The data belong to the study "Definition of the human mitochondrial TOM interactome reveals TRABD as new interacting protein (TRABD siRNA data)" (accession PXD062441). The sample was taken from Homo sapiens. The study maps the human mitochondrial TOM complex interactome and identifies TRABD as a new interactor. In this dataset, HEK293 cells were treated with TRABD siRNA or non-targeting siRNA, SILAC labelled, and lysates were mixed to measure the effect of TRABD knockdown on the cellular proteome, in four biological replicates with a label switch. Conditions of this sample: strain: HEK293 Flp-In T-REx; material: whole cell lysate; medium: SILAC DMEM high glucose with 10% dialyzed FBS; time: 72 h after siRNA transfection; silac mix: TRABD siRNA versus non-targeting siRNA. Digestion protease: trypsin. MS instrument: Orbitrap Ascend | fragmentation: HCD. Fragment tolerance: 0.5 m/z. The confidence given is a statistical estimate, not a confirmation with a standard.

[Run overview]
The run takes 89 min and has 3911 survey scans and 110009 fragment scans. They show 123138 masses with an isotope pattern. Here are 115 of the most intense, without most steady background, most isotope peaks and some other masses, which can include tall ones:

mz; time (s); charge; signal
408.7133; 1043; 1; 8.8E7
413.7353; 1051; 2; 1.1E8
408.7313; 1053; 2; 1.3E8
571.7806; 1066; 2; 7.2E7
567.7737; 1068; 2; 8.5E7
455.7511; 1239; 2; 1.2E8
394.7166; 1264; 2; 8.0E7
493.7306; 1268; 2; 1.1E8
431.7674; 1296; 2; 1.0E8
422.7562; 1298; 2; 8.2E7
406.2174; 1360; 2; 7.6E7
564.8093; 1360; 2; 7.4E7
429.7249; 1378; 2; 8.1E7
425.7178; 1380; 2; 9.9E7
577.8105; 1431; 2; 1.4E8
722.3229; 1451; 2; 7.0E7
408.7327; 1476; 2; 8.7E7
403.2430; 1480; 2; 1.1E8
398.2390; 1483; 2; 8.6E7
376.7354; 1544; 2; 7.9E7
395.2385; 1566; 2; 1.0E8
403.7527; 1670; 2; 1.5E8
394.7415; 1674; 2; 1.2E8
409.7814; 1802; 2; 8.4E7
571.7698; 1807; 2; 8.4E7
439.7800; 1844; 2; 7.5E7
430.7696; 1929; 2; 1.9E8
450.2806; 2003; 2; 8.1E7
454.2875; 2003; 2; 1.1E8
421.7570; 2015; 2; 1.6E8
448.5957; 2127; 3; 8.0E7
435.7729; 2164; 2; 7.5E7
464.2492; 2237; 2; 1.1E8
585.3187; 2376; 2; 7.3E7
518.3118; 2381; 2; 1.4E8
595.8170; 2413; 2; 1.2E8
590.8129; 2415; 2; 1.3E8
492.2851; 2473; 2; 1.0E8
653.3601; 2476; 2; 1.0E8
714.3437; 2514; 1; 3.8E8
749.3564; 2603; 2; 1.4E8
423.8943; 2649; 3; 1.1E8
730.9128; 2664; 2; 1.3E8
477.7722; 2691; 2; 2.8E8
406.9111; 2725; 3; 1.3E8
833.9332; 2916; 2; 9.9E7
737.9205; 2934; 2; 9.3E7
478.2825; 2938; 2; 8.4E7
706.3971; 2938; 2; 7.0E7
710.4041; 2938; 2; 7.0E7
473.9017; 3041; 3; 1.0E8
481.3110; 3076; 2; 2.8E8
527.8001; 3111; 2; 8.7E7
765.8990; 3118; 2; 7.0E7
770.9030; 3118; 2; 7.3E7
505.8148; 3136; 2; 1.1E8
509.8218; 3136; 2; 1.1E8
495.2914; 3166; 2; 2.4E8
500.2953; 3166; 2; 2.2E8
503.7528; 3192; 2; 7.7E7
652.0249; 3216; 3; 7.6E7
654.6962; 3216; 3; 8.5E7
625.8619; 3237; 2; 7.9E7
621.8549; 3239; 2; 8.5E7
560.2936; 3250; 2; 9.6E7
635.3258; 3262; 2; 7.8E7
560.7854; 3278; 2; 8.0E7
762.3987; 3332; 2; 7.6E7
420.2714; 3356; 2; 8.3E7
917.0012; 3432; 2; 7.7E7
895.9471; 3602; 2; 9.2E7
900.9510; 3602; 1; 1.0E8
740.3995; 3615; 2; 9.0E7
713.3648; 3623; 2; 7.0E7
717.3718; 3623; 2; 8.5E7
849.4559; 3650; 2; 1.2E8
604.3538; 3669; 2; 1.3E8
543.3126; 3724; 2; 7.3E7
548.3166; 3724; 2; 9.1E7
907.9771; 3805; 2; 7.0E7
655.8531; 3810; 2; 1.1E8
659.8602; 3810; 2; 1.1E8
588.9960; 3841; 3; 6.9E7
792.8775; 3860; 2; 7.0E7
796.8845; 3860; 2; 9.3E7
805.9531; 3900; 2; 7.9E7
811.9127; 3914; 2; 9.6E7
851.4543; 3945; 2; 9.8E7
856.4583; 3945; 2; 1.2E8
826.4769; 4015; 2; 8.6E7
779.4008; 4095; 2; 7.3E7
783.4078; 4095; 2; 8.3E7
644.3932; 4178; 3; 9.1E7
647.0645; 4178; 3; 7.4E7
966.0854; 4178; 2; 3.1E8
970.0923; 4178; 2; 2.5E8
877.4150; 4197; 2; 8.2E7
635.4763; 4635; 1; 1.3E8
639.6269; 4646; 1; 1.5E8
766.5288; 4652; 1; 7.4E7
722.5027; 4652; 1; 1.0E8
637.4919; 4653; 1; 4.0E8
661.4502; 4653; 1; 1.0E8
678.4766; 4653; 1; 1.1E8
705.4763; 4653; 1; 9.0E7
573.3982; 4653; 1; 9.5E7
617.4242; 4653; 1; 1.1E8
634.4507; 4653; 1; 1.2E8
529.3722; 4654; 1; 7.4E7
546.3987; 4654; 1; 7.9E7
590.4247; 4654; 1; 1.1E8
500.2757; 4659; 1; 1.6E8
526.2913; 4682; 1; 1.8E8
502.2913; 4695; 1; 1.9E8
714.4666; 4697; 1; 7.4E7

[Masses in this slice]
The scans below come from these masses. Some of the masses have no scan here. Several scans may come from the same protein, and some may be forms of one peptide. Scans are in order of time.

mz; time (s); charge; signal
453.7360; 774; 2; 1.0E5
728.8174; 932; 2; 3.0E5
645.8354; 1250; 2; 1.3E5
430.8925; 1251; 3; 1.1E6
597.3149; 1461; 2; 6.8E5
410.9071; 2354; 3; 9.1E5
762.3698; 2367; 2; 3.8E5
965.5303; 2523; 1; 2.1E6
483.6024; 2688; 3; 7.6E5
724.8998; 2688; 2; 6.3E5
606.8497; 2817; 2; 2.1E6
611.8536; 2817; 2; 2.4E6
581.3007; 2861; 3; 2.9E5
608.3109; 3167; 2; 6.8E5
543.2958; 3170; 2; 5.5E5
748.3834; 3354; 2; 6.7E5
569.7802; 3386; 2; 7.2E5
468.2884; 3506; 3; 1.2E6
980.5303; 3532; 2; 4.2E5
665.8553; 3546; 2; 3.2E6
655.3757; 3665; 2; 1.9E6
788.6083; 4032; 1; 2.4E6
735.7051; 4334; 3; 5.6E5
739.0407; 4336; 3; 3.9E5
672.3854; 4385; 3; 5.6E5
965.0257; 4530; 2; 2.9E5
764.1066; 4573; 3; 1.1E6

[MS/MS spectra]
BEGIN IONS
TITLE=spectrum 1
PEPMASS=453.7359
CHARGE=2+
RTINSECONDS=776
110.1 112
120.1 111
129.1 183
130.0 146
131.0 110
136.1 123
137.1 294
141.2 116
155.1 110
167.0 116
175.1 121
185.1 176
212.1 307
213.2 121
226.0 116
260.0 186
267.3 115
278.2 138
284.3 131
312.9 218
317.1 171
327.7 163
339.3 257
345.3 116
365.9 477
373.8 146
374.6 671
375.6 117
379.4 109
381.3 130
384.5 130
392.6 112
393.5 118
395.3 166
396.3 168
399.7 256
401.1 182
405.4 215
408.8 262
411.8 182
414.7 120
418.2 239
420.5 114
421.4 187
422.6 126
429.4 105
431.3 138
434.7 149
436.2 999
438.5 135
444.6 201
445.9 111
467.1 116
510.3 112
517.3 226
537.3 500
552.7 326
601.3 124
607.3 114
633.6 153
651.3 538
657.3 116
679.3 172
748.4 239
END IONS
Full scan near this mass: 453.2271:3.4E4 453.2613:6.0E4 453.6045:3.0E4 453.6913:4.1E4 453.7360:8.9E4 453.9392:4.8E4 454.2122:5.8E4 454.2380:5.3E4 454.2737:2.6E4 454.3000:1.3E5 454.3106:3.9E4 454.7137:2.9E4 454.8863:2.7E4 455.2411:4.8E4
Candidates, best first:
- ASPNTPPGR[Label:13C(6)15N(4)]: secure, 99%
Protein: Stalled ribosome sensor GCN1 (GCN1, Q92616)
Fragment assignments: 185.1 -> y1 | 339.3 -> y3 | 436.2 -> y4 | 537.3 -> y5 | 651.3 -> y6 | 748.4 -> y7 | 374.6 -> y7++ | 365.9 -> y7-H2O++

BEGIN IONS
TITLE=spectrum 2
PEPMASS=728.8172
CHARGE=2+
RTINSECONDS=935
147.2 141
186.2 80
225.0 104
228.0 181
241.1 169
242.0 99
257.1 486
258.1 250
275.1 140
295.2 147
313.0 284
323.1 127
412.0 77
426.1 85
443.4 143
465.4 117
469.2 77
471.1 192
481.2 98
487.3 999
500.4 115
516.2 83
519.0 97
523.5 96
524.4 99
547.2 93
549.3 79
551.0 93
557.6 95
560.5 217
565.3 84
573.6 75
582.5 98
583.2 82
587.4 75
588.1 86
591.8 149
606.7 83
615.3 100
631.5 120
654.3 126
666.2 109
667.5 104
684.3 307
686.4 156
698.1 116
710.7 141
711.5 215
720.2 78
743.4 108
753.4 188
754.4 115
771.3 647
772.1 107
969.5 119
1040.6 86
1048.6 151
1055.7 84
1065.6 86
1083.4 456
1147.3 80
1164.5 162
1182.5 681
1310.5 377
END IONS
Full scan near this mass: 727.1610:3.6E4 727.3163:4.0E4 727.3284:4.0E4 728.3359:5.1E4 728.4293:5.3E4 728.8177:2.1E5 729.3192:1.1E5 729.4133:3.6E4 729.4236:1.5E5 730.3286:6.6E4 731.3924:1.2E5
Candidates, best first:
- HSTENDSPTNVQQ: secure, 99%
Protein: Protein farnesyltransferase/geranylgeranyltransferase type-1 subunit alpha (FNTA, P49354)
Fragment assignments: 147.2 -> y1 | 275.1 -> y2 | 686.4 -> y6 | 225.0 -> b2 | 684.3 -> b6 | 771.3 -> b7 | 1083.4 -> b10 | 1182.5 -> b11 | 591.8 -> b11++ | 1310.5 -> b12 | 257.1 -> y2-H2O | 666.2 -> b6-H2O | 1164.5 -> b11-H2O | 772.1 -> b7 iso1

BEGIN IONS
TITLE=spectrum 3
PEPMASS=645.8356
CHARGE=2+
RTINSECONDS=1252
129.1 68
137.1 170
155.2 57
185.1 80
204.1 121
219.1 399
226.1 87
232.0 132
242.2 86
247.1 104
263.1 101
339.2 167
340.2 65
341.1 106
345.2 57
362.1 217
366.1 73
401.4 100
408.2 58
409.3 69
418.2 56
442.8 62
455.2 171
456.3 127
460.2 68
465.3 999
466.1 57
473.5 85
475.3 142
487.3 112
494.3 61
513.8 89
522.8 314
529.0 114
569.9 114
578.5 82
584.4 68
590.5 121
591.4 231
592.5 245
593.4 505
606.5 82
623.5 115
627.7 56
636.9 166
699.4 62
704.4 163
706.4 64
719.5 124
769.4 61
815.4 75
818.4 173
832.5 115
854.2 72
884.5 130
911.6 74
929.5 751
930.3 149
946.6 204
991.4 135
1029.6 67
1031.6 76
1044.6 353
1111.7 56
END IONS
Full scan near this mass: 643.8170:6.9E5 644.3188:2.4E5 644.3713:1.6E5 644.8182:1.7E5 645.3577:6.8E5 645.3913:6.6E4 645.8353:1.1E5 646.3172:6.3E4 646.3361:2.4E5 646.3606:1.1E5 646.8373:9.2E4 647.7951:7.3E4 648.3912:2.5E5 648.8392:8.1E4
Candidates, best first:
- VFDPQNDK[Label:13C(6)15N(2)]PSK[Label:13C(6)15N(2)]: secure, 99%
Protein: Actin-related protein 2/3 complex subunit 3 (ARPC3, O15145)
Fragment assignments: 155.2 -> y1 | 242.2 -> y2 | 339.2 -> y3 | 475.3 -> y4 | 590.5 -> y5 | 704.4 -> y6 | 832.5 -> y7 | 929.5 -> y8 | 465.3 -> y8++ | 1044.6 -> y9 | 522.8 -> y9++ | 247.1 -> b2 | 362.1 -> b3 | 137.1 -> y1-H2O | 815.4 -> y7-NH3 | 911.6 -> y8-H2O | 345.2 -> b3-NH3 | 1031.6 -> b9-H2O | 219.1 -> a2 | 636.9 -> p-H2O++

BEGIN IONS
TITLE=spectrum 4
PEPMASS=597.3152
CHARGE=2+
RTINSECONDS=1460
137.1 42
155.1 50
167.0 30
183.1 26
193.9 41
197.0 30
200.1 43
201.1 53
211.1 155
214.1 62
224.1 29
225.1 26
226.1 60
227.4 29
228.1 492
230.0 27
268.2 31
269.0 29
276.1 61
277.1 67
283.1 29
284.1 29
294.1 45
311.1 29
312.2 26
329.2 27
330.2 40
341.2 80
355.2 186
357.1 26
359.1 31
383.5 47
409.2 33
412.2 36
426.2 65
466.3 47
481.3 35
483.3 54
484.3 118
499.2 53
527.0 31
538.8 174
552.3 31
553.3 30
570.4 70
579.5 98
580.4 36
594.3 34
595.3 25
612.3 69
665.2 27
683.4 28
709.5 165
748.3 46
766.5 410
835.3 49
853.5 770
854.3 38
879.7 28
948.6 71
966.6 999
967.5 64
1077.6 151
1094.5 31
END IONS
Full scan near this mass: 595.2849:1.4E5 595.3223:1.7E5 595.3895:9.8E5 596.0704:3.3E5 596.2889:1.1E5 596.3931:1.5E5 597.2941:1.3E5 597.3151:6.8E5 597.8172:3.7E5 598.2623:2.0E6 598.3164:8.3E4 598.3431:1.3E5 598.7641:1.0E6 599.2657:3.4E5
Candidates, best first:
- VQLSGPQEAEK[Label:13C(6)15N(2)]: secure, 99%
Protein: COP9 signalosome complex subunit 3 (COPS3, Q9UNS2)
Fragment assignments: 155.1 -> y1 | 284.1 -> y2 | 355.2 -> y3 | 484.3 -> y4 | 612.3 -> y5 | 709.5 -> y6 | 766.5 -> y7 | 853.5 -> y8 | 966.6 -> y9 | 1094.5 -> y10 | 228.1 -> b2 | 341.2 -> b3 | 137.1 -> y1-H2O | 466.3 -> y4-H2O | 594.3 -> y5-H2O | 748.3 -> y7-H2O | 948.6 -> y9-H2O | 1077.6 -> y10-NH3 | 538.8 -> y10-H2O++ | 211.1 -> b2-NH3 | 200.1 -> a2 | 854.3 -> y8 iso1 | 967.5 -> y9 iso1

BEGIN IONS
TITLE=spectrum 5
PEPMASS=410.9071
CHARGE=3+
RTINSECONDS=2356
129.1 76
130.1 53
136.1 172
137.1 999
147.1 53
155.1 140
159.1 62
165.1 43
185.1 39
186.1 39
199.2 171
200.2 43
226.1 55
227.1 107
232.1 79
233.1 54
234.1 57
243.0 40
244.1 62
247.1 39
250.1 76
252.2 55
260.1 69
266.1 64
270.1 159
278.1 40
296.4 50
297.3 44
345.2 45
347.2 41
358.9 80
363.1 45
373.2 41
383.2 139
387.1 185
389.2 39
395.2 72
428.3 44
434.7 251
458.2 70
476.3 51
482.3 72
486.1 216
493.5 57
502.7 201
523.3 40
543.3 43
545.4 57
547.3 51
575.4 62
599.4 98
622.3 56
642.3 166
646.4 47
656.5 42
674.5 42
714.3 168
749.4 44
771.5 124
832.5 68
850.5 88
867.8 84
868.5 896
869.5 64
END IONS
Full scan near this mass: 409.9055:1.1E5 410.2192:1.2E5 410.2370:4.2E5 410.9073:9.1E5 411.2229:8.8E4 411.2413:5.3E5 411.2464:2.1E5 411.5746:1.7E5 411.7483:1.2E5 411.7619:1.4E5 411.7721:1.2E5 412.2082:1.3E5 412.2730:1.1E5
Candidates, best first:
- LLK[Label:13C(6)15N(2)]PEC[Carbamidomethyl]VLDK[Label:13C(6)15N(2)]: secure, 99%
Protein: Stalled ribosome sensor GCN1 (GCN1, Q92616)
Fragment assignments: 155.1 -> y1 | 270.1 -> y2 | 383.2 -> y3 | 482.3 -> y4 | 642.3 -> y5 | 771.5 -> y6 | 868.5 -> y7 | 434.7 -> y7++ | 502.7 -> y8++ | 227.1 -> b2 | 749.4 -> b6 | 137.1 -> y1-H2O | 345.2 -> b3-H2O | 199.2 -> a2 | 869.5 -> y7 iso1

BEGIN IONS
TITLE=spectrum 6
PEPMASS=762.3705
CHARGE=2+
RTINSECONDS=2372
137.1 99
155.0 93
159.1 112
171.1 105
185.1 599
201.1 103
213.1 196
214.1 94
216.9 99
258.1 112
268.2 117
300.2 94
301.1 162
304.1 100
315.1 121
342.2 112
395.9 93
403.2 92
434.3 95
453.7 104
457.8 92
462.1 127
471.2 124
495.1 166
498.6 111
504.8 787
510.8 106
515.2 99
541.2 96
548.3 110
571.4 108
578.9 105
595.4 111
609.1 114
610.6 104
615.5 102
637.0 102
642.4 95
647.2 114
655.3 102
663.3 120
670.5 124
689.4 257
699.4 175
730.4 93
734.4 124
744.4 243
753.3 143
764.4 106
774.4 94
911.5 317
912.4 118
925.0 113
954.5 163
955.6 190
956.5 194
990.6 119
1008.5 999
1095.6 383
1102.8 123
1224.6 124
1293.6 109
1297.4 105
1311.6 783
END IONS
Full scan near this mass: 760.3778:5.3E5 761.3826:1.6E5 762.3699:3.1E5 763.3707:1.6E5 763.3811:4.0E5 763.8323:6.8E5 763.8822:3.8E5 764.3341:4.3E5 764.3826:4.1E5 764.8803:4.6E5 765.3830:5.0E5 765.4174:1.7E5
Candidates, best first:
- VISESPPDQWEAR[Label:13C(6)15N(4)]: secure, 99%
Protein: Stalled ribosome sensor GCN1 (GCN1, Q92616)
Fragment assignments: 185.1 -> y1 | 571.4 -> y4 | 699.4 -> y5 | 911.5 -> y7 | 1008.5 -> y8 | 504.8 -> y8++ | 1095.6 -> y9 | 1224.6 -> y10 | 1311.6 -> y11 | 213.1 -> b2 | 300.2 -> b3 | 1293.6 -> y11-H2O | 595.4 -> b6-H2O | 753.3 -> p-H2O++ | 159.1 -> immonium W | 912.4 -> y7 iso1

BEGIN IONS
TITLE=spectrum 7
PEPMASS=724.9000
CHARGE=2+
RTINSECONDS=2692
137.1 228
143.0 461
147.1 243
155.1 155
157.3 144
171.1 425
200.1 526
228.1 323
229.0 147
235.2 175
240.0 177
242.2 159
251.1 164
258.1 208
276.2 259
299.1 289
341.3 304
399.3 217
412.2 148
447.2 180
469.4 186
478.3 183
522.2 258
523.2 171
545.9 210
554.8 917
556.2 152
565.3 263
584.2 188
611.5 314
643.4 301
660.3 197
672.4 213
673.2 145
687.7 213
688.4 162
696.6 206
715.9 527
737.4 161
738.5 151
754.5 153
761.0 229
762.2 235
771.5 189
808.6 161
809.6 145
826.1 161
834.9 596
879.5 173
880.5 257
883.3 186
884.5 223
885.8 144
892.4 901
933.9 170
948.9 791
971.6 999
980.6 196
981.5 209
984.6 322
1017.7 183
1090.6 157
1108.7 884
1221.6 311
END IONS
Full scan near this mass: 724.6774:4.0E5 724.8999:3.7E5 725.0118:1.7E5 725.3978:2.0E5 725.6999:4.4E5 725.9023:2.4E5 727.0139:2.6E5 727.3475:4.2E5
Candidates, best first:
- NLLHSLQSSGIGSK[Label:13C(6)15N(2)]: secure, 99%
Protein: Stalled ribosome sensor GCN1 (GCN1, Q92616)
Fragment assignments: 155.1 -> y1 | 242.2 -> y2 | 299.1 -> y3 | 412.2 -> y4 | 469.4 -> y5 | 556.2 -> y6 | 643.4 -> y7 | 771.5 -> y8 | 884.5 -> y9 | 971.6 -> y10 | 1108.7 -> y11 | 554.8 -> y11++ | 1221.6 -> y12 | 611.5 -> y12++ | 228.1 -> b2 | 341.3 -> b3 | 478.3 -> b4 | 565.3 -> b5 | 980.6 -> b9 | 137.1 -> y1-H2O | 754.5 -> y8-NH3 | 1090.6 -> y11-H2O | 660.3 -> b6-H2O | 200.1 -> a2 | 715.9 -> p-H2O++

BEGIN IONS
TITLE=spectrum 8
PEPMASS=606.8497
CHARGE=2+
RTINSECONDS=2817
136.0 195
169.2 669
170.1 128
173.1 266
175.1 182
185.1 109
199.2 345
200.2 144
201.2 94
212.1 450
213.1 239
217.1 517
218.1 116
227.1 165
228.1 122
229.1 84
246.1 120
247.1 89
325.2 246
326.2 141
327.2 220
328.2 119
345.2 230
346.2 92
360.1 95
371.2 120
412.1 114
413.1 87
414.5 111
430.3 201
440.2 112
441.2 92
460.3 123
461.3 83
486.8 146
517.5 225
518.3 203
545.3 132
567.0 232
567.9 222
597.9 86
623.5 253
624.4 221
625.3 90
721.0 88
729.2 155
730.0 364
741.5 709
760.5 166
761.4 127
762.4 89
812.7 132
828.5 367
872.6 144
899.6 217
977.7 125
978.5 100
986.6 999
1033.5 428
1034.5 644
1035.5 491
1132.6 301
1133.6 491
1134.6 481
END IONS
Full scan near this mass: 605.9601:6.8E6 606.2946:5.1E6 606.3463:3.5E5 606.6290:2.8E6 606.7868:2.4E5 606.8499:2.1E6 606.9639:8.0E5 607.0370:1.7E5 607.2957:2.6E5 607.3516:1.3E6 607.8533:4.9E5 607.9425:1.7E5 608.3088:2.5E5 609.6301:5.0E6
Candidates, best first:
- LLSASPVDAAIR: secure, 98%
Protein: Aladin (AAAS, Q9NRG9)
Fragment assignments: 175.1 -> y1 | 430.3 -> y4 | 545.3 -> y5 | 741.5 -> y7 | 828.5 -> y8 | 899.6 -> y9 | 986.6 -> y10 | 227.1 -> b2 | 199.2 -> a2 | 597.9 -> p-H2O++

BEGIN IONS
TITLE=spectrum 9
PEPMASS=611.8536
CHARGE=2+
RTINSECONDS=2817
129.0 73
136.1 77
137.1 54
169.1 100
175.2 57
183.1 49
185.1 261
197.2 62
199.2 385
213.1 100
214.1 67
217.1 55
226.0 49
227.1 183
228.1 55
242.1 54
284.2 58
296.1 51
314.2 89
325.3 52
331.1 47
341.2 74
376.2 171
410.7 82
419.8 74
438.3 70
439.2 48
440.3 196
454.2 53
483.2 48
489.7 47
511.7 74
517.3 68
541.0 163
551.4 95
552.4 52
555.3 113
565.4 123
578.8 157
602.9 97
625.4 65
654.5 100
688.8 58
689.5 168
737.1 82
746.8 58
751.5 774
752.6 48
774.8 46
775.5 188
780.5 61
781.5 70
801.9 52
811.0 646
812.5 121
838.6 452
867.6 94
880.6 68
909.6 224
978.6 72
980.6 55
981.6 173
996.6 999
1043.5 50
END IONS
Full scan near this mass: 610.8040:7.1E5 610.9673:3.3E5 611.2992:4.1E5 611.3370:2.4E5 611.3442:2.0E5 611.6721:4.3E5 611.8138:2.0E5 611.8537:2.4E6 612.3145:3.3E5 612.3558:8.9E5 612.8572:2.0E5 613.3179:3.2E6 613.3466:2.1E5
Against scan 8, this peptide measures about 10.01 Da heavier. Recurring here: that scan's b2. Shifted by that mass: scan 8's y1 to 185.1, y4 to 440.3, y5 to 555.3, y7 to 751.5, y8 to 838.6.
Candidates, best first:
- LLSASPVDAAIR[Label:13C(6)15N(4)]: secure, 99%
Protein: Aladin (AAAS, Q9NRG9)
Fragment assignments: 185.1 -> y1 | 440.3 -> y4 | 555.3 -> y5 | 654.5 -> y6 | 751.5 -> y7 | 376.2 -> y7++ | 838.6 -> y8 | 419.8 -> y8++ | 909.6 -> y9 | 996.6 -> y10 | 227.1 -> b2 | 314.2 -> b3 | 410.7 -> y8-H2O++ | 978.6 -> y10-H2O | 296.1 -> b3-H2O | 454.2 -> b5-H2O | 551.4 -> b6-H2O | 199.2 -> a2 | 602.9 -> p-H2O++ | 752.6 -> y7 iso1

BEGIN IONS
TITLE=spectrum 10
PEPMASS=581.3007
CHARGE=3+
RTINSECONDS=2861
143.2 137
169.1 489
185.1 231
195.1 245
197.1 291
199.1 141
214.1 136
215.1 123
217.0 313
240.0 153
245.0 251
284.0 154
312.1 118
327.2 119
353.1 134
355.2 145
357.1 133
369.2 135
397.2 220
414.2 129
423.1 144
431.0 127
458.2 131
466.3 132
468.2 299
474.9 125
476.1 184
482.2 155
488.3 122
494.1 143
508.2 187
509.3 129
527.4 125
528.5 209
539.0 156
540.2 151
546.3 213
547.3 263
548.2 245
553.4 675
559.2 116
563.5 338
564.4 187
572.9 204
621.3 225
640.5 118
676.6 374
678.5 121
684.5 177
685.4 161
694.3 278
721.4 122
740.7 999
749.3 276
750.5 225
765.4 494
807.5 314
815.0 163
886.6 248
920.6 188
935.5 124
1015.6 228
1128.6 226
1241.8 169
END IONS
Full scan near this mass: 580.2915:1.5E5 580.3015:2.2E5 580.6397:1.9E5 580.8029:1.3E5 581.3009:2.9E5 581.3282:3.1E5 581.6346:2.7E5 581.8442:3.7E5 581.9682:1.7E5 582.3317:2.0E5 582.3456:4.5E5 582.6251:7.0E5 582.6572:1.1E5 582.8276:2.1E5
Candidates, best first:
- LMQQLLESDK[Label:13C(6)15N(2)]YAER[Label:13C(6)15N(4)]: secure, 99%
Protein: Stalled ribosome sensor GCN1 (GCN1, Q92616)
Fragment assignments: 185.1 -> y1 | 684.5 -> y5 | 886.6 -> y7 | 1015.6 -> y8 | 508.2 -> y8++ | 1128.6 -> y9 | 1241.8 -> y10 | 621.3 -> y10++ | 749.3 -> y12++ | 815.0 -> y13++ | 245.0 -> b2 | 676.6 -> y11-H2O++ | 217.0 -> a2

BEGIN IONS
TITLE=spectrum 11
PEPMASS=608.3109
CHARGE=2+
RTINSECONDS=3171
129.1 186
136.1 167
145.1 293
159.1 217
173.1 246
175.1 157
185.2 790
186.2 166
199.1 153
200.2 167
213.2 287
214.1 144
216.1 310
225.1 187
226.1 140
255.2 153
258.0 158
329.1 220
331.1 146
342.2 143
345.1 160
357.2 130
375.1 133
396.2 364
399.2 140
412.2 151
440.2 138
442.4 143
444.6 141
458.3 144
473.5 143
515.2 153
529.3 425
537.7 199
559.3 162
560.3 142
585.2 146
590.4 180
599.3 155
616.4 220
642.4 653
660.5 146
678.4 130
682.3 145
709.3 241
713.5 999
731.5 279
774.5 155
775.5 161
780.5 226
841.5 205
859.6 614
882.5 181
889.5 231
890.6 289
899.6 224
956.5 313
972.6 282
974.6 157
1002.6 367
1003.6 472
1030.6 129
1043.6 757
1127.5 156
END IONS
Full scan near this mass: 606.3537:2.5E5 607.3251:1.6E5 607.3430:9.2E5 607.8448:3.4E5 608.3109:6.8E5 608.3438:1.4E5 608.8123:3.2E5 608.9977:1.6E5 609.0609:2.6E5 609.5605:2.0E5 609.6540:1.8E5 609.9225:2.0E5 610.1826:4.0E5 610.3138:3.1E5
Candidates, best first:
- TASGWALALC[Carbamidomethyl]R[Label:13C(6)15N(4)]: secure, 99%
Protein: Aladin (AAAS, Q9NRG9)
Fragment assignments: 185.2 -> y1 | 345.1 -> y2 | 458.3 -> y3 | 529.3 -> y4 | 642.4 -> y5 | 713.5 -> y6 | 899.6 -> y7 | 956.5 -> y8 | 1043.6 -> y9 | 173.1 -> b2 | 440.2 -> y3-H2O | 882.5 -> y7-NH3 | 145.1 -> a2 | 599.3 -> p-H2O++ | 159.1 -> immonium W

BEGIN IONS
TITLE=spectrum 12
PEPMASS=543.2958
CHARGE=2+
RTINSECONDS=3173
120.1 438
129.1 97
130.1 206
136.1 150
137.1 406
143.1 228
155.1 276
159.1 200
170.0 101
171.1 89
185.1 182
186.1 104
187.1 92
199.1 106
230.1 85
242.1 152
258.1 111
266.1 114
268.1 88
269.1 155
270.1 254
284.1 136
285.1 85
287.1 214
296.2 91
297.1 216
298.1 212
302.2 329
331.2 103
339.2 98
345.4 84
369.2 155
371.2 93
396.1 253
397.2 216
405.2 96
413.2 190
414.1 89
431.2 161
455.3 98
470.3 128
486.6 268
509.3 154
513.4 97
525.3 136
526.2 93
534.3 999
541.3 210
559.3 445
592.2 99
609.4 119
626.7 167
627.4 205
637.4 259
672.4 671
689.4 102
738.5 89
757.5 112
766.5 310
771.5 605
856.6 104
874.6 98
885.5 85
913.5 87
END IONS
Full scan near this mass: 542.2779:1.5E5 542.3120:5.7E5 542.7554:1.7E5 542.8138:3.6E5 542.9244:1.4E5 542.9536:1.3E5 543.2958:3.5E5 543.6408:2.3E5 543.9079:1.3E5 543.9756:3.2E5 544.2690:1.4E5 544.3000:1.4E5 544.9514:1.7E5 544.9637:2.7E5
Candidates, best first:
- QWVIQEFK[Label:13C(6)15N(2)]: secure, 99%
Protein: Protein farnesyltransferase/geranylgeranyltransferase type-1 subunit alpha (FNTA, P49354)
Fragment assignments: 155.1 -> y1 | 302.2 -> y2 | 431.2 -> y3 | 559.3 -> y4 | 672.4 -> y5 | 771.5 -> y6 | 137.1 -> y1-H2O | 413.2 -> y3-H2O | 297.1 -> b2-H2O | 396.1 -> b3-H2O | 509.3 -> b4-H2O | 637.4 -> b5-H2O | 766.5 -> b6-H2O | 913.5 -> b7-H2O | 287.1 -> a2 | 534.3 -> p-H2O++ | 120.1 -> immonium F | 159.1 -> immonium W

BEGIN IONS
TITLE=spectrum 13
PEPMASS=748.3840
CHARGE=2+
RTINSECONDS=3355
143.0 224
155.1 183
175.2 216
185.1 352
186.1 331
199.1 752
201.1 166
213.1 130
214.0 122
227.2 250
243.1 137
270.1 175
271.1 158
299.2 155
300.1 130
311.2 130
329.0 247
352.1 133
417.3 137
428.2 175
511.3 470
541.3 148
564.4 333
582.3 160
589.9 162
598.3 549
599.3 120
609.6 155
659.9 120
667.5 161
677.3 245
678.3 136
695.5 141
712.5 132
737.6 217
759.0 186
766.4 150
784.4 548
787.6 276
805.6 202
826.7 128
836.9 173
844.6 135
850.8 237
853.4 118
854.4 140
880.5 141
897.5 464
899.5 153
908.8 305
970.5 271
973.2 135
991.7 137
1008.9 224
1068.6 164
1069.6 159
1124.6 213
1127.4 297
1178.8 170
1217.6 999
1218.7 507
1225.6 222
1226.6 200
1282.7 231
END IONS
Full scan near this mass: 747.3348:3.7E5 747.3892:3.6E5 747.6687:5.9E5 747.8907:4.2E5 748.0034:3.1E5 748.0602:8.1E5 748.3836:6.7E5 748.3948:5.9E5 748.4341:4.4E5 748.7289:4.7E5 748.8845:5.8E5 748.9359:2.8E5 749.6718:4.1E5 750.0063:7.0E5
Candidates, best first:
- GGGVTNLLWSPDGSK[Label:13C(6)15N(2)]: secure, 99%
Protein: Aladin (AAAS, Q9NRG9)
Fragment assignments: 155.1 -> y1 | 299.2 -> y3 | 511.3 -> y5 | 598.3 -> y6 | 784.4 -> y7 | 897.5 -> y8 | 1124.6 -> y10 | 1225.6 -> y11 | 271.1 -> b4 | 712.5 -> b8 | 766.4 -> y7-H2O | 582.3 -> b7-NH3 | 695.5 -> b8-NH3 | 243.1 -> a4 | 880.5 -> b9-H2O or y8-NH3 | 1226.6 -> y11 iso1

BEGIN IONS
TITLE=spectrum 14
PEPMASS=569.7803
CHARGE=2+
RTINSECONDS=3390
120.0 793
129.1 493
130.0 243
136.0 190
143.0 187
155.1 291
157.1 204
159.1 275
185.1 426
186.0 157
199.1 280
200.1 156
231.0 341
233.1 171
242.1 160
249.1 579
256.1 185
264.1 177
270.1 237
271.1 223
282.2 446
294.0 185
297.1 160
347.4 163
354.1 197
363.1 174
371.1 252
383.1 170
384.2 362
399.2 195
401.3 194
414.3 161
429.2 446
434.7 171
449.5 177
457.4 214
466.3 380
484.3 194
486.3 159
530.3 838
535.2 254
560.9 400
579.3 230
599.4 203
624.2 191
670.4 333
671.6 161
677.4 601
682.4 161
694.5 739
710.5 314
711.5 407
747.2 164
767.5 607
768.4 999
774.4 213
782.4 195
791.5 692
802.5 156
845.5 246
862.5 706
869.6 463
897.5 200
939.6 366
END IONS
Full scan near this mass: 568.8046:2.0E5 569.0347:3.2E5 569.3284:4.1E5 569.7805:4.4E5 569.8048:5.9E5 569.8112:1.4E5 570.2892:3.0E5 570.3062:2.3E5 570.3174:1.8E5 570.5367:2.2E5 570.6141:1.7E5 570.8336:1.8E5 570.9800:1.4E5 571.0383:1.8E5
Candidates, best first:
- EFANFTFPR[Label:13C(6)15N(4)]: secure, 99%
Protein: Sorting nexin-27 (SNX27, Q96L92)
Fragment assignments: 185.1 -> y1 | 282.2 -> y2 | 429.2 -> y3 | 530.3 -> y4 | 677.4 -> y5 | 791.5 -> y6 | 862.5 -> y7 | 710.5 -> b6 | 264.1 -> y2-H2O | 774.4 -> y6-NH3 | 845.5 -> y7-NH3 | 249.1 -> a2 | 682.4 -> a6 | 560.9 -> p-H2O++ | 120.0 -> immonium F

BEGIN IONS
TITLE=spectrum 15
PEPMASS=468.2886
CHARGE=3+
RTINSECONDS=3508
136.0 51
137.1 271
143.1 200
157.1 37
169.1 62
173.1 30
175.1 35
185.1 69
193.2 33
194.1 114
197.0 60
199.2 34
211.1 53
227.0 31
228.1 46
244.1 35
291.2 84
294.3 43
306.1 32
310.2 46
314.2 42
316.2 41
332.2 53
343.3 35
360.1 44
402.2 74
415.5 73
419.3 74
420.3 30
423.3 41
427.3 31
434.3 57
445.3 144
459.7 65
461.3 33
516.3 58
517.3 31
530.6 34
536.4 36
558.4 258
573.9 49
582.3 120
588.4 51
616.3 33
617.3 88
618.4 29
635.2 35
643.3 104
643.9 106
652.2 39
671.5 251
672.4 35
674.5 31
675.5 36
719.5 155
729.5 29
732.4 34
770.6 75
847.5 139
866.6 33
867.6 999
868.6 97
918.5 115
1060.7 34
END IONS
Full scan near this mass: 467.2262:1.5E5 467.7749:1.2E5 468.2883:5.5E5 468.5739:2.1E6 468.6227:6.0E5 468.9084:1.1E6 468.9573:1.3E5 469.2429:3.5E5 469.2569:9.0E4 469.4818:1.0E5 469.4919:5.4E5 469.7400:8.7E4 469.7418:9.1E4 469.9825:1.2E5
Candidates, best first:
- VQDGK[Label:13C(6)15N(2)]PVILLFR[Label:13C(6)15N(4)]: secure, 99%
Protein: Aladin (AAAS, Q9NRG9)
Fragment assignments: 185.1 -> y1 | 332.2 -> y2 | 445.3 -> y3 | 558.4 -> y4 | 671.5 -> y5 | 770.6 -> y6 | 867.6 -> y7 | 434.3 -> y7++ | 1060.7 -> y9 | 588.4 -> y10++ | 228.1 -> b2 | 343.3 -> b3 | 732.4 -> b7 | 423.3 -> b8++ | 314.2 -> y2-H2O | 427.3 -> y3-H2O | 211.1 -> b2-NH3 | 616.3 -> b6-NH3 | 672.4 -> y5 iso1 | 868.6 -> y7 iso1

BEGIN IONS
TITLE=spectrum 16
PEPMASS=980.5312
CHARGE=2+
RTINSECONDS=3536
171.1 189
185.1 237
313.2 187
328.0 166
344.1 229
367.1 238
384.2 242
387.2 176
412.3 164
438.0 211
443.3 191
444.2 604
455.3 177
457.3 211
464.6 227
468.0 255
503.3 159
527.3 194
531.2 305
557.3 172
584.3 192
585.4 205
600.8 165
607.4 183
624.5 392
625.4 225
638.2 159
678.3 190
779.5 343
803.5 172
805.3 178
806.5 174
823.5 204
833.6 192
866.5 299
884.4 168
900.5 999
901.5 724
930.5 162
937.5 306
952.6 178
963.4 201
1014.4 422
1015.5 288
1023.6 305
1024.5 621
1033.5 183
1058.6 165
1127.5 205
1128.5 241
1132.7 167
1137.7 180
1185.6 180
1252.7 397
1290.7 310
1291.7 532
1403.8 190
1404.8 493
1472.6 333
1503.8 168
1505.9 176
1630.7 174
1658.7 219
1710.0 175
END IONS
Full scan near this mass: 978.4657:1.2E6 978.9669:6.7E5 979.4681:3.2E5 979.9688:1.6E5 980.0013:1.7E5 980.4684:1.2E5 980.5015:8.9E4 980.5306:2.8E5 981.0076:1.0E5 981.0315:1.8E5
Candidates, best first:
- ALQAAIQQLAEAQPEATAK[Label:13C(6)15N(2)]: secure, 99%
Protein: Stalled ribosome sensor GCN1 (GCN1, Q92616)
Fragment assignments: 527.3 -> y5 | 624.5 -> y6 | 823.5 -> y8 | 952.6 -> y9 | 1023.6 -> y10 | 1505.9 -> y14 | 185.1 -> b2 | 313.2 -> b3 | 384.2 -> b4 | 455.3 -> b5 | 937.5 -> b9 | 1137.7 -> b11 | 503.3 -> y10-H2O++ | 367.1 -> b4-NH3

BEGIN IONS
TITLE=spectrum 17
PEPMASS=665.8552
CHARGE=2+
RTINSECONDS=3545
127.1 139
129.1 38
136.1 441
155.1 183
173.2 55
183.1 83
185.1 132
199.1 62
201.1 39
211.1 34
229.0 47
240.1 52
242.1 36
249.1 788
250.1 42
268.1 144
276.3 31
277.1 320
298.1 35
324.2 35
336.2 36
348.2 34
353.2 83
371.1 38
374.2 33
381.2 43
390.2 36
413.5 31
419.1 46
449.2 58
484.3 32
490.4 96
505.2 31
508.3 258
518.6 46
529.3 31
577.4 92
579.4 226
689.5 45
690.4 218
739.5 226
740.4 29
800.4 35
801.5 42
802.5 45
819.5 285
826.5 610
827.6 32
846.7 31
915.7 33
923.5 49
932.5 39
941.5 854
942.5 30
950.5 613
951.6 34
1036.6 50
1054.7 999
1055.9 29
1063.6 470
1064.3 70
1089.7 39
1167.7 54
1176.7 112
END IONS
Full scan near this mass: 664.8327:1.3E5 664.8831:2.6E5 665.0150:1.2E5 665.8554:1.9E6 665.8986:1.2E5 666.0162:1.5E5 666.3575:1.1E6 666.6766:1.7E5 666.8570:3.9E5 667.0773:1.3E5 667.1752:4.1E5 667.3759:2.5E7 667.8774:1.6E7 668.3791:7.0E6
Candidates, best first:
- YLLDSC[Carbamidomethyl]APLLR[Label:13C(6)15N(4)]: secure, 99%
Protein: Stalled ribosome sensor GCN1 (GCN1, Q92616)
Fragment assignments: 185.1 -> y1 | 298.1 -> y2 | 508.3 -> y4 | 579.4 -> y5 | 739.5 -> y6 | 826.5 -> y7 | 941.5 -> y8 | 1054.7 -> y9 | 1167.7 -> y10 | 277.1 -> b2 | 390.2 -> b3 | 505.2 -> b4 | 490.4 -> y4-H2O | 923.5 -> y8-H2O | 1036.6 -> y9-H2O | 249.1 -> a2 | 740.4 -> y6 iso1 | 827.6 -> y7 iso1 | 942.5 -> y8 iso1

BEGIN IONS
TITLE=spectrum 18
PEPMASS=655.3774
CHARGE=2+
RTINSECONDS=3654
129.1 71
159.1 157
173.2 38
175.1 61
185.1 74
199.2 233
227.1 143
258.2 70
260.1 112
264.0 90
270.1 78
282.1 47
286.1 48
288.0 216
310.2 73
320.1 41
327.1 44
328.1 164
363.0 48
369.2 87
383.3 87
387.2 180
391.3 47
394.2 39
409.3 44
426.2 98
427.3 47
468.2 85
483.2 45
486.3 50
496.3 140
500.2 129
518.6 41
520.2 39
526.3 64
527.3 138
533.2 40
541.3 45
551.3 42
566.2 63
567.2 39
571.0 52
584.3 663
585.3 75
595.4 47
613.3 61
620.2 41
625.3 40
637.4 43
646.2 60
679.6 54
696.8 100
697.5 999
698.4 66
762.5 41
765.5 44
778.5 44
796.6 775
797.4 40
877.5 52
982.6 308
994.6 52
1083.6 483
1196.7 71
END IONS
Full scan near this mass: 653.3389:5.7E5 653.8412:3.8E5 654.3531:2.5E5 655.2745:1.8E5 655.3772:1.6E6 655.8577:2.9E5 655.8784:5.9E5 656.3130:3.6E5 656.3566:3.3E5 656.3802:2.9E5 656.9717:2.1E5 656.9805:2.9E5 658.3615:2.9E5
Candidates, best first:
- LLTWVIGTGSPR[Label:13C(6)15N(4)]: secure, 99%
Protein: Stalled ribosome sensor GCN1 (GCN1, Q92616)
Fragment assignments: 185.1 -> y1 | 282.1 -> y2 | 369.2 -> y3 | 426.2 -> y4 | 527.3 -> y5 | 584.3 -> y6 | 697.5 -> y7 | 796.6 -> y8 | 982.6 -> y9 | 1083.6 -> y10 | 1196.7 -> y11 | 227.1 -> b2 | 328.1 -> b3 | 613.3 -> b5 | 409.3 -> y4-NH3 | 778.5 -> y8-H2O | 310.2 -> b3-H2O | 496.3 -> b4-H2O | 595.4 -> b5-H2O | 765.5 -> b7-H2O | 199.2 -> a2 | 486.3 -> a4 | 159.1 -> immonium W | 698.4 -> y7 iso1 | 797.4 -> y8 iso1

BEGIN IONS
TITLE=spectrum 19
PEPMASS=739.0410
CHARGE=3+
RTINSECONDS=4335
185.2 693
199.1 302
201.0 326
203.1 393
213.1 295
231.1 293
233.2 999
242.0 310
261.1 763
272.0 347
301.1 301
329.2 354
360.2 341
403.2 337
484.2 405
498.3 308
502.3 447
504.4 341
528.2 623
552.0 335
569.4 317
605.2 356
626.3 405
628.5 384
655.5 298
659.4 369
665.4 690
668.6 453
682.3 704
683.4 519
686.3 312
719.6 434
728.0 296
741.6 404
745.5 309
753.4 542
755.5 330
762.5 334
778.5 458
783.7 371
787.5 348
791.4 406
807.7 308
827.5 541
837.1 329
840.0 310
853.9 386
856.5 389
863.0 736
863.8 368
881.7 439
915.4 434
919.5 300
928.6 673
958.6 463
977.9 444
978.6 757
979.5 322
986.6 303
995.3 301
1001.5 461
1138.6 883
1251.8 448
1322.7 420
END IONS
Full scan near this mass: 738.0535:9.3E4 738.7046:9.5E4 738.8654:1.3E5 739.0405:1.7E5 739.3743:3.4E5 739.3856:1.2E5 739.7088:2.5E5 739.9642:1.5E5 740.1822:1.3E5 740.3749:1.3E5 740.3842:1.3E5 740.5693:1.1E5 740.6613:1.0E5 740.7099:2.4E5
Candidates, best first:
- FLVMASEDALC[Carbamidomethyl]TVLHLTER[Label:13C(6)15N(4)]: secure, 99%
Protein: Stalled ribosome sensor GCN1 (GCN1, Q92616)
Fragment assignments: 185.2 -> y1 | 528.2 -> y4 | 665.4 -> y5 | 778.5 -> y6 | 978.6 -> y8 | 1138.6 -> y9 | 1251.8 -> y10 | 626.3 -> y10++ | 1322.7 -> y11 | 827.5 -> y14++ | 863.0 -> y15++ | 928.6 -> y16++ | 977.9 -> y17++ | 261.1 -> b2 | 360.2 -> b3 | 233.2 -> a2 | 719.6 -> y12++ or b13++ | 979.5 -> y8 iso1

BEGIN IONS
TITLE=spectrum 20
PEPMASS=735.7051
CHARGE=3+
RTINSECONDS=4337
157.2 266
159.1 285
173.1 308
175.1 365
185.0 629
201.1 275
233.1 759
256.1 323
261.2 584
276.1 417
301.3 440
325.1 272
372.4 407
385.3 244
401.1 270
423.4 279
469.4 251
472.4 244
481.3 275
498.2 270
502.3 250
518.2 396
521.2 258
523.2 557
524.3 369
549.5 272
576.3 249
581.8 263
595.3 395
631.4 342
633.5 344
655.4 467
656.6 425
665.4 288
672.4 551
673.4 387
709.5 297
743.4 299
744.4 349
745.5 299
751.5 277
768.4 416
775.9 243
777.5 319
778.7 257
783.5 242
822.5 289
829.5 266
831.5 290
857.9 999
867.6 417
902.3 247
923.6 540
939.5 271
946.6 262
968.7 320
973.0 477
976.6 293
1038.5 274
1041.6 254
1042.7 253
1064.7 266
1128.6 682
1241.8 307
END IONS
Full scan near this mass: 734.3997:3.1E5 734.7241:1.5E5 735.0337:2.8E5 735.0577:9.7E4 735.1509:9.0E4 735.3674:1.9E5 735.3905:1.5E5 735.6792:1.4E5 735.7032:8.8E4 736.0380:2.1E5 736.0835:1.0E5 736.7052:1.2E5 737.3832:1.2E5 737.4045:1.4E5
Against scan 19, this peptide measures about 10.01 Da lighter. Shared peaks include scan 19's b2. Shifted by that mass: that scan's y1 to 175.1, y4 to 518.2, y5 to 655.4, y6 to 768.4, y8 to 968.7.
Candidates, best first:
- FLVMASEDALC[Carbamidomethyl]TVLHLTER: secure, 99%
Protein: Stalled ribosome sensor GCN1 (GCN1, Q92616)
Fragment assignments: 175.1 -> y1 | 518.2 -> y4 | 655.4 -> y5 | 768.4 -> y6 | 867.6 -> y7 | 968.7 -> y8 | 1128.6 -> y9 | 1241.8 -> y10 | 822.5 -> y14++ | 857.9 -> y15++ | 923.6 -> y16++ | 973.0 -> y17++ | 261.2 -> b2 | 325.1 -> b6++ | 775.9 -> b14++ | 157.2 -> y1-H2O | 751.5 -> y6-NH3 | 233.1 -> a2

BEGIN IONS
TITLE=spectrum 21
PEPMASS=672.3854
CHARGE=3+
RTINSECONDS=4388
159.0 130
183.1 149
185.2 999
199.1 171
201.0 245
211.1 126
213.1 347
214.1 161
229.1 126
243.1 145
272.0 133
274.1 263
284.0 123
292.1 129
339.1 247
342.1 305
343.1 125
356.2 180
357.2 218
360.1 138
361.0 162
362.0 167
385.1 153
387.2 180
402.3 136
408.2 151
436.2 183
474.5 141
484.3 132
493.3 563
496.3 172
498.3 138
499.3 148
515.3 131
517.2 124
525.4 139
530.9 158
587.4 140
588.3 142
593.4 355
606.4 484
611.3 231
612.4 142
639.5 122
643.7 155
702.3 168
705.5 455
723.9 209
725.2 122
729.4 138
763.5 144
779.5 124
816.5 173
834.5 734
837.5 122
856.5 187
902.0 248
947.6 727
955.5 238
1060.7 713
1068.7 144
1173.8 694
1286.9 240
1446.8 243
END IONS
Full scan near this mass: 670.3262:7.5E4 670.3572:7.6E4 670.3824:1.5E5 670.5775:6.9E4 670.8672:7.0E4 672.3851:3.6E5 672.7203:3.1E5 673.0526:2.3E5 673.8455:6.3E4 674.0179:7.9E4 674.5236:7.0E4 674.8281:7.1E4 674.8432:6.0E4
Candidates, best first:
- LVEVQC[Carbamidomethyl]LLLLEVLGGSHK[Label:13C(6)15N(2)]: secure, 99%
Protein: Stalled ribosome sensor GCN1 (GCN1, Q92616)
Fragment assignments: 436.2 -> y4 | 493.3 -> y5 | 606.4 -> y6 | 705.5 -> y7 | 834.5 -> y8 | 947.6 -> y9 | 474.5 -> y9++ | 1060.7 -> y10 | 530.9 -> y10++ | 1173.8 -> y11 | 587.4 -> y11++ | 1286.9 -> y12 | 1446.8 -> y13 | 723.9 -> y13++ | 837.5 -> y15++ | 902.0 -> y16++ | 213.1 -> b2 | 342.1 -> b3 | 729.4 -> b6 | 955.5 -> b8 | 1068.7 -> b9 | 274.1 -> y2-H2O | 588.3 -> y6-H2O | 816.5 -> y8-H2O | 185.2 -> a2

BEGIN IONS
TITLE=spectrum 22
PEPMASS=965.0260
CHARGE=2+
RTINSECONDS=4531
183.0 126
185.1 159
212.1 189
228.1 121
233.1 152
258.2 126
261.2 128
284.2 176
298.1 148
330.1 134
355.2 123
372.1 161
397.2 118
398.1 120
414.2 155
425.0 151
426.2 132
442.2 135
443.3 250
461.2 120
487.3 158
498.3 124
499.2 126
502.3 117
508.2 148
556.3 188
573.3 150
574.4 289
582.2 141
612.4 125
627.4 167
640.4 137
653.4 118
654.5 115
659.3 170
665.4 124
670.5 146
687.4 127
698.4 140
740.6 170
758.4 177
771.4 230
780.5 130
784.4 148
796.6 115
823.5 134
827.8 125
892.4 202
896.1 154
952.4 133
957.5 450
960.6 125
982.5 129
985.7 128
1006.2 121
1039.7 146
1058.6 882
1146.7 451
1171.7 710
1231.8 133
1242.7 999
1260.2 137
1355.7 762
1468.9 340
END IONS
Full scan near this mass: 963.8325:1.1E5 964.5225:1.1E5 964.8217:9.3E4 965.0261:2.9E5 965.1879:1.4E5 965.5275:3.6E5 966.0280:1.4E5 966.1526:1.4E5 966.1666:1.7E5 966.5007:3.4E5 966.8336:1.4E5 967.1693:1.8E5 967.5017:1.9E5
Candidates, best first:
- SSGSAALLALTWTC[Carbamidomethyl]LLVR[Label:13C(6)15N(4)]: secure, 99%
Protein: Stalled ribosome sensor GCN1 (GCN1, Q92616)
Fragment assignments: 185.1 -> y1 | 284.2 -> y2 | 397.2 -> y3 | 670.5 -> y5 | 771.4 -> y6 | 957.5 -> y7 | 1058.6 -> y8 | 1171.7 -> y9 | 1242.7 -> y10 | 1355.7 -> y11 | 1468.9 -> y12 | 461.2 -> b6 | 574.4 -> b7 | 687.4 -> b8 | 758.4 -> b9 | 653.4 -> y5-NH3 | 372.1 -> b5-H2O | 443.3 -> b6-H2O | 556.3 -> b7-H2O

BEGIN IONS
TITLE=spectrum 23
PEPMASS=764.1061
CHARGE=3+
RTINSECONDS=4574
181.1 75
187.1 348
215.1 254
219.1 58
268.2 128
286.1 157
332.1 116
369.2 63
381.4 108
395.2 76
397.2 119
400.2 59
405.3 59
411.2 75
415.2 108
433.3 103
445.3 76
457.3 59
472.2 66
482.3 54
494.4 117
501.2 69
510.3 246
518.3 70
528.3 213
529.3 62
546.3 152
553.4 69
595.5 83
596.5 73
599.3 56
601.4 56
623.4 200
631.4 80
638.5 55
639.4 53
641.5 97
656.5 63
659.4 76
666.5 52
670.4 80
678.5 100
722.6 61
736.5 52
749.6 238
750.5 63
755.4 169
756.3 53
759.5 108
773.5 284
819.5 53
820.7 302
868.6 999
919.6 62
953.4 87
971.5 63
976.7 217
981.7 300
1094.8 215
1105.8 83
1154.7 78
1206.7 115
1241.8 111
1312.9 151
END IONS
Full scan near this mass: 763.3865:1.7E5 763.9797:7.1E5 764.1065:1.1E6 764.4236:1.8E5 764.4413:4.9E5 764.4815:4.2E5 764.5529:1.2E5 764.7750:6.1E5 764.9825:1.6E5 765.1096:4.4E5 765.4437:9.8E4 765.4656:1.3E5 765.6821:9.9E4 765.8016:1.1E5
Candidates, best first:
- AASQSTQVPTITEGVAAALLLLK[Label:13C(6)15N(2)]: secure, 99%
Protein: Stalled ribosome sensor GCN1 (GCN1, Q92616)
Fragment assignments: 268.2 -> y2 | 381.4 -> y3 | 494.4 -> y4 | 678.5 -> y6 | 749.6 -> y7 | 820.7 -> y8 | 919.6 -> y9 | 976.7 -> y10 | 1105.8 -> y11 | 553.4 -> y11++ | 1206.7 -> y12 | 759.5 -> y15++ | 445.3 -> b5 | 546.3 -> b6 | 773.5 -> b8 | 971.5 -> b10 | 528.3 -> b6-H2O | 656.5 -> b7-H2O | 755.4 -> b8-H2O | 953.4 -> b10-H2O | 518.3 -> a6 | 756.3 -> b8-H2O iso1

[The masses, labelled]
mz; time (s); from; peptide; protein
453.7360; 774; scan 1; ASPNTPPGR[Label:13C(6)15N(4)]; GCN1
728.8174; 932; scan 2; HSTENDSPTNVQQ; FNTA
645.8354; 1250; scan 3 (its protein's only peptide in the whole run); VFDPQNDK[Label:13C(6)15N(2)]PSK[Label:13C(6)15N(2)]; ARPC3 (rests on one peptide)
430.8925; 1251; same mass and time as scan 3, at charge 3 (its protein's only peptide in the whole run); VFDPQNDK[Label:13C(6)15N(2)]PSK[Label:13C(6)15N(2)]; ARPC3 (rests on one peptide)
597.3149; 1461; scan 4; VQLSGPQEAEK[Label:13C(6)15N(2)]; COPS3
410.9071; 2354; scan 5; LLK[Label:13C(6)15N(2)]PEC[Carbamidomethyl]VLDK[Label:13C(6)15N(2)]; GCN1
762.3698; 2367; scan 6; VISESPPDQWEAR[Label:13C(6)15N(4)]; GCN1
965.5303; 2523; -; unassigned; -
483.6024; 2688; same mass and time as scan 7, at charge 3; NLLHSLQSSGIGSK[Label:13C(6)15N(2)]; GCN1
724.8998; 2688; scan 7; NLLHSLQSSGIGSK[Label:13C(6)15N(2)]; GCN1
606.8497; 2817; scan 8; LLSASPVDAAIR; AAAS
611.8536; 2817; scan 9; LLSASPVDAAIR[Label:13C(6)15N(4)]; AAAS
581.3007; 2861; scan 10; LMQQLLESDK[Label:13C(6)15N(2)]YAER[Label:13C(6)15N(4)]; GCN1
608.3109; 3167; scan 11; TASGWALALC[Carbamidomethyl]R[Label:13C(6)15N(4)]; AAAS
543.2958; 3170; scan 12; QWVIQEFK[Label:13C(6)15N(2)]; FNTA
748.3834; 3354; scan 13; GGGVTNLLWSPDGSK[Label:13C(6)15N(2)]; AAAS
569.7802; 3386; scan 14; EFANFTFPR[Label:13C(6)15N(4)]; SNX27
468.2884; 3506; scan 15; VQDGK[Label:13C(6)15N(2)]PVILLFR[Label:13C(6)15N(4)]; AAAS
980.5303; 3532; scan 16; ALQAAIQQLAEAQPEATAK[Label:13C(6)15N(2)]; GCN1
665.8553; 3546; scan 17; YLLDSC[Carbamidomethyl]APLLR[Label:13C(6)15N(4)]; GCN1
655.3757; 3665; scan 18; LLTWVIGTGSPR[Label:13C(6)15N(4)]; GCN1
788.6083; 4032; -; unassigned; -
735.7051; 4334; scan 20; FLVMASEDALC[Carbamidomethyl]TVLHLTER; GCN1
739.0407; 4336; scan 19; FLVMASEDALC[Carbamidomethyl]TVLHLTER[Label:13C(6)15N(4)]; GCN1
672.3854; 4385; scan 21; LVEVQC[Carbamidomethyl]LLLLEVLGGSHK[Label:13C(6)15N(2)]; GCN1
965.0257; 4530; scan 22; SSGSAALLALTWTC[Carbamidomethyl]LLVR[Label:13C(6)15N(4)]; GCN1
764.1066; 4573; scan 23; AASQSTQVPTITEGVAAALLLLK[Label:13C(6)15N(2)]; GCN1

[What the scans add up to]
- Scans 1, 5, 6, 7, 10, 16, 17, 18, 19, 20, 21, 22 and 23: 12 peptides of Stalled ribosome sensor GCN1 (GCN1, Q92616). These scans cover residues 69-101, 108-125, 142-159, 241-251, 476-498, 530-548, 927-936, 1018-1026, 1043-1054, 1222-1234 and 1381-1394 of its 2671 residues.
- Scans 2 and 12: 2 peptides of Protein farnesyltransferase/geranylgeranyltransferase type-1 subunit alpha (FNTA, P49354). These scans cover residues 207-214 and 367-379 of its 379 residues.
- Scans 8, 9, 11, 13 and 15: 4 peptides of Aladin (AAAS, Q9NRG9). These scans cover residues 109-119, 259-270, 287-301 and 421-432 of its 546 residues.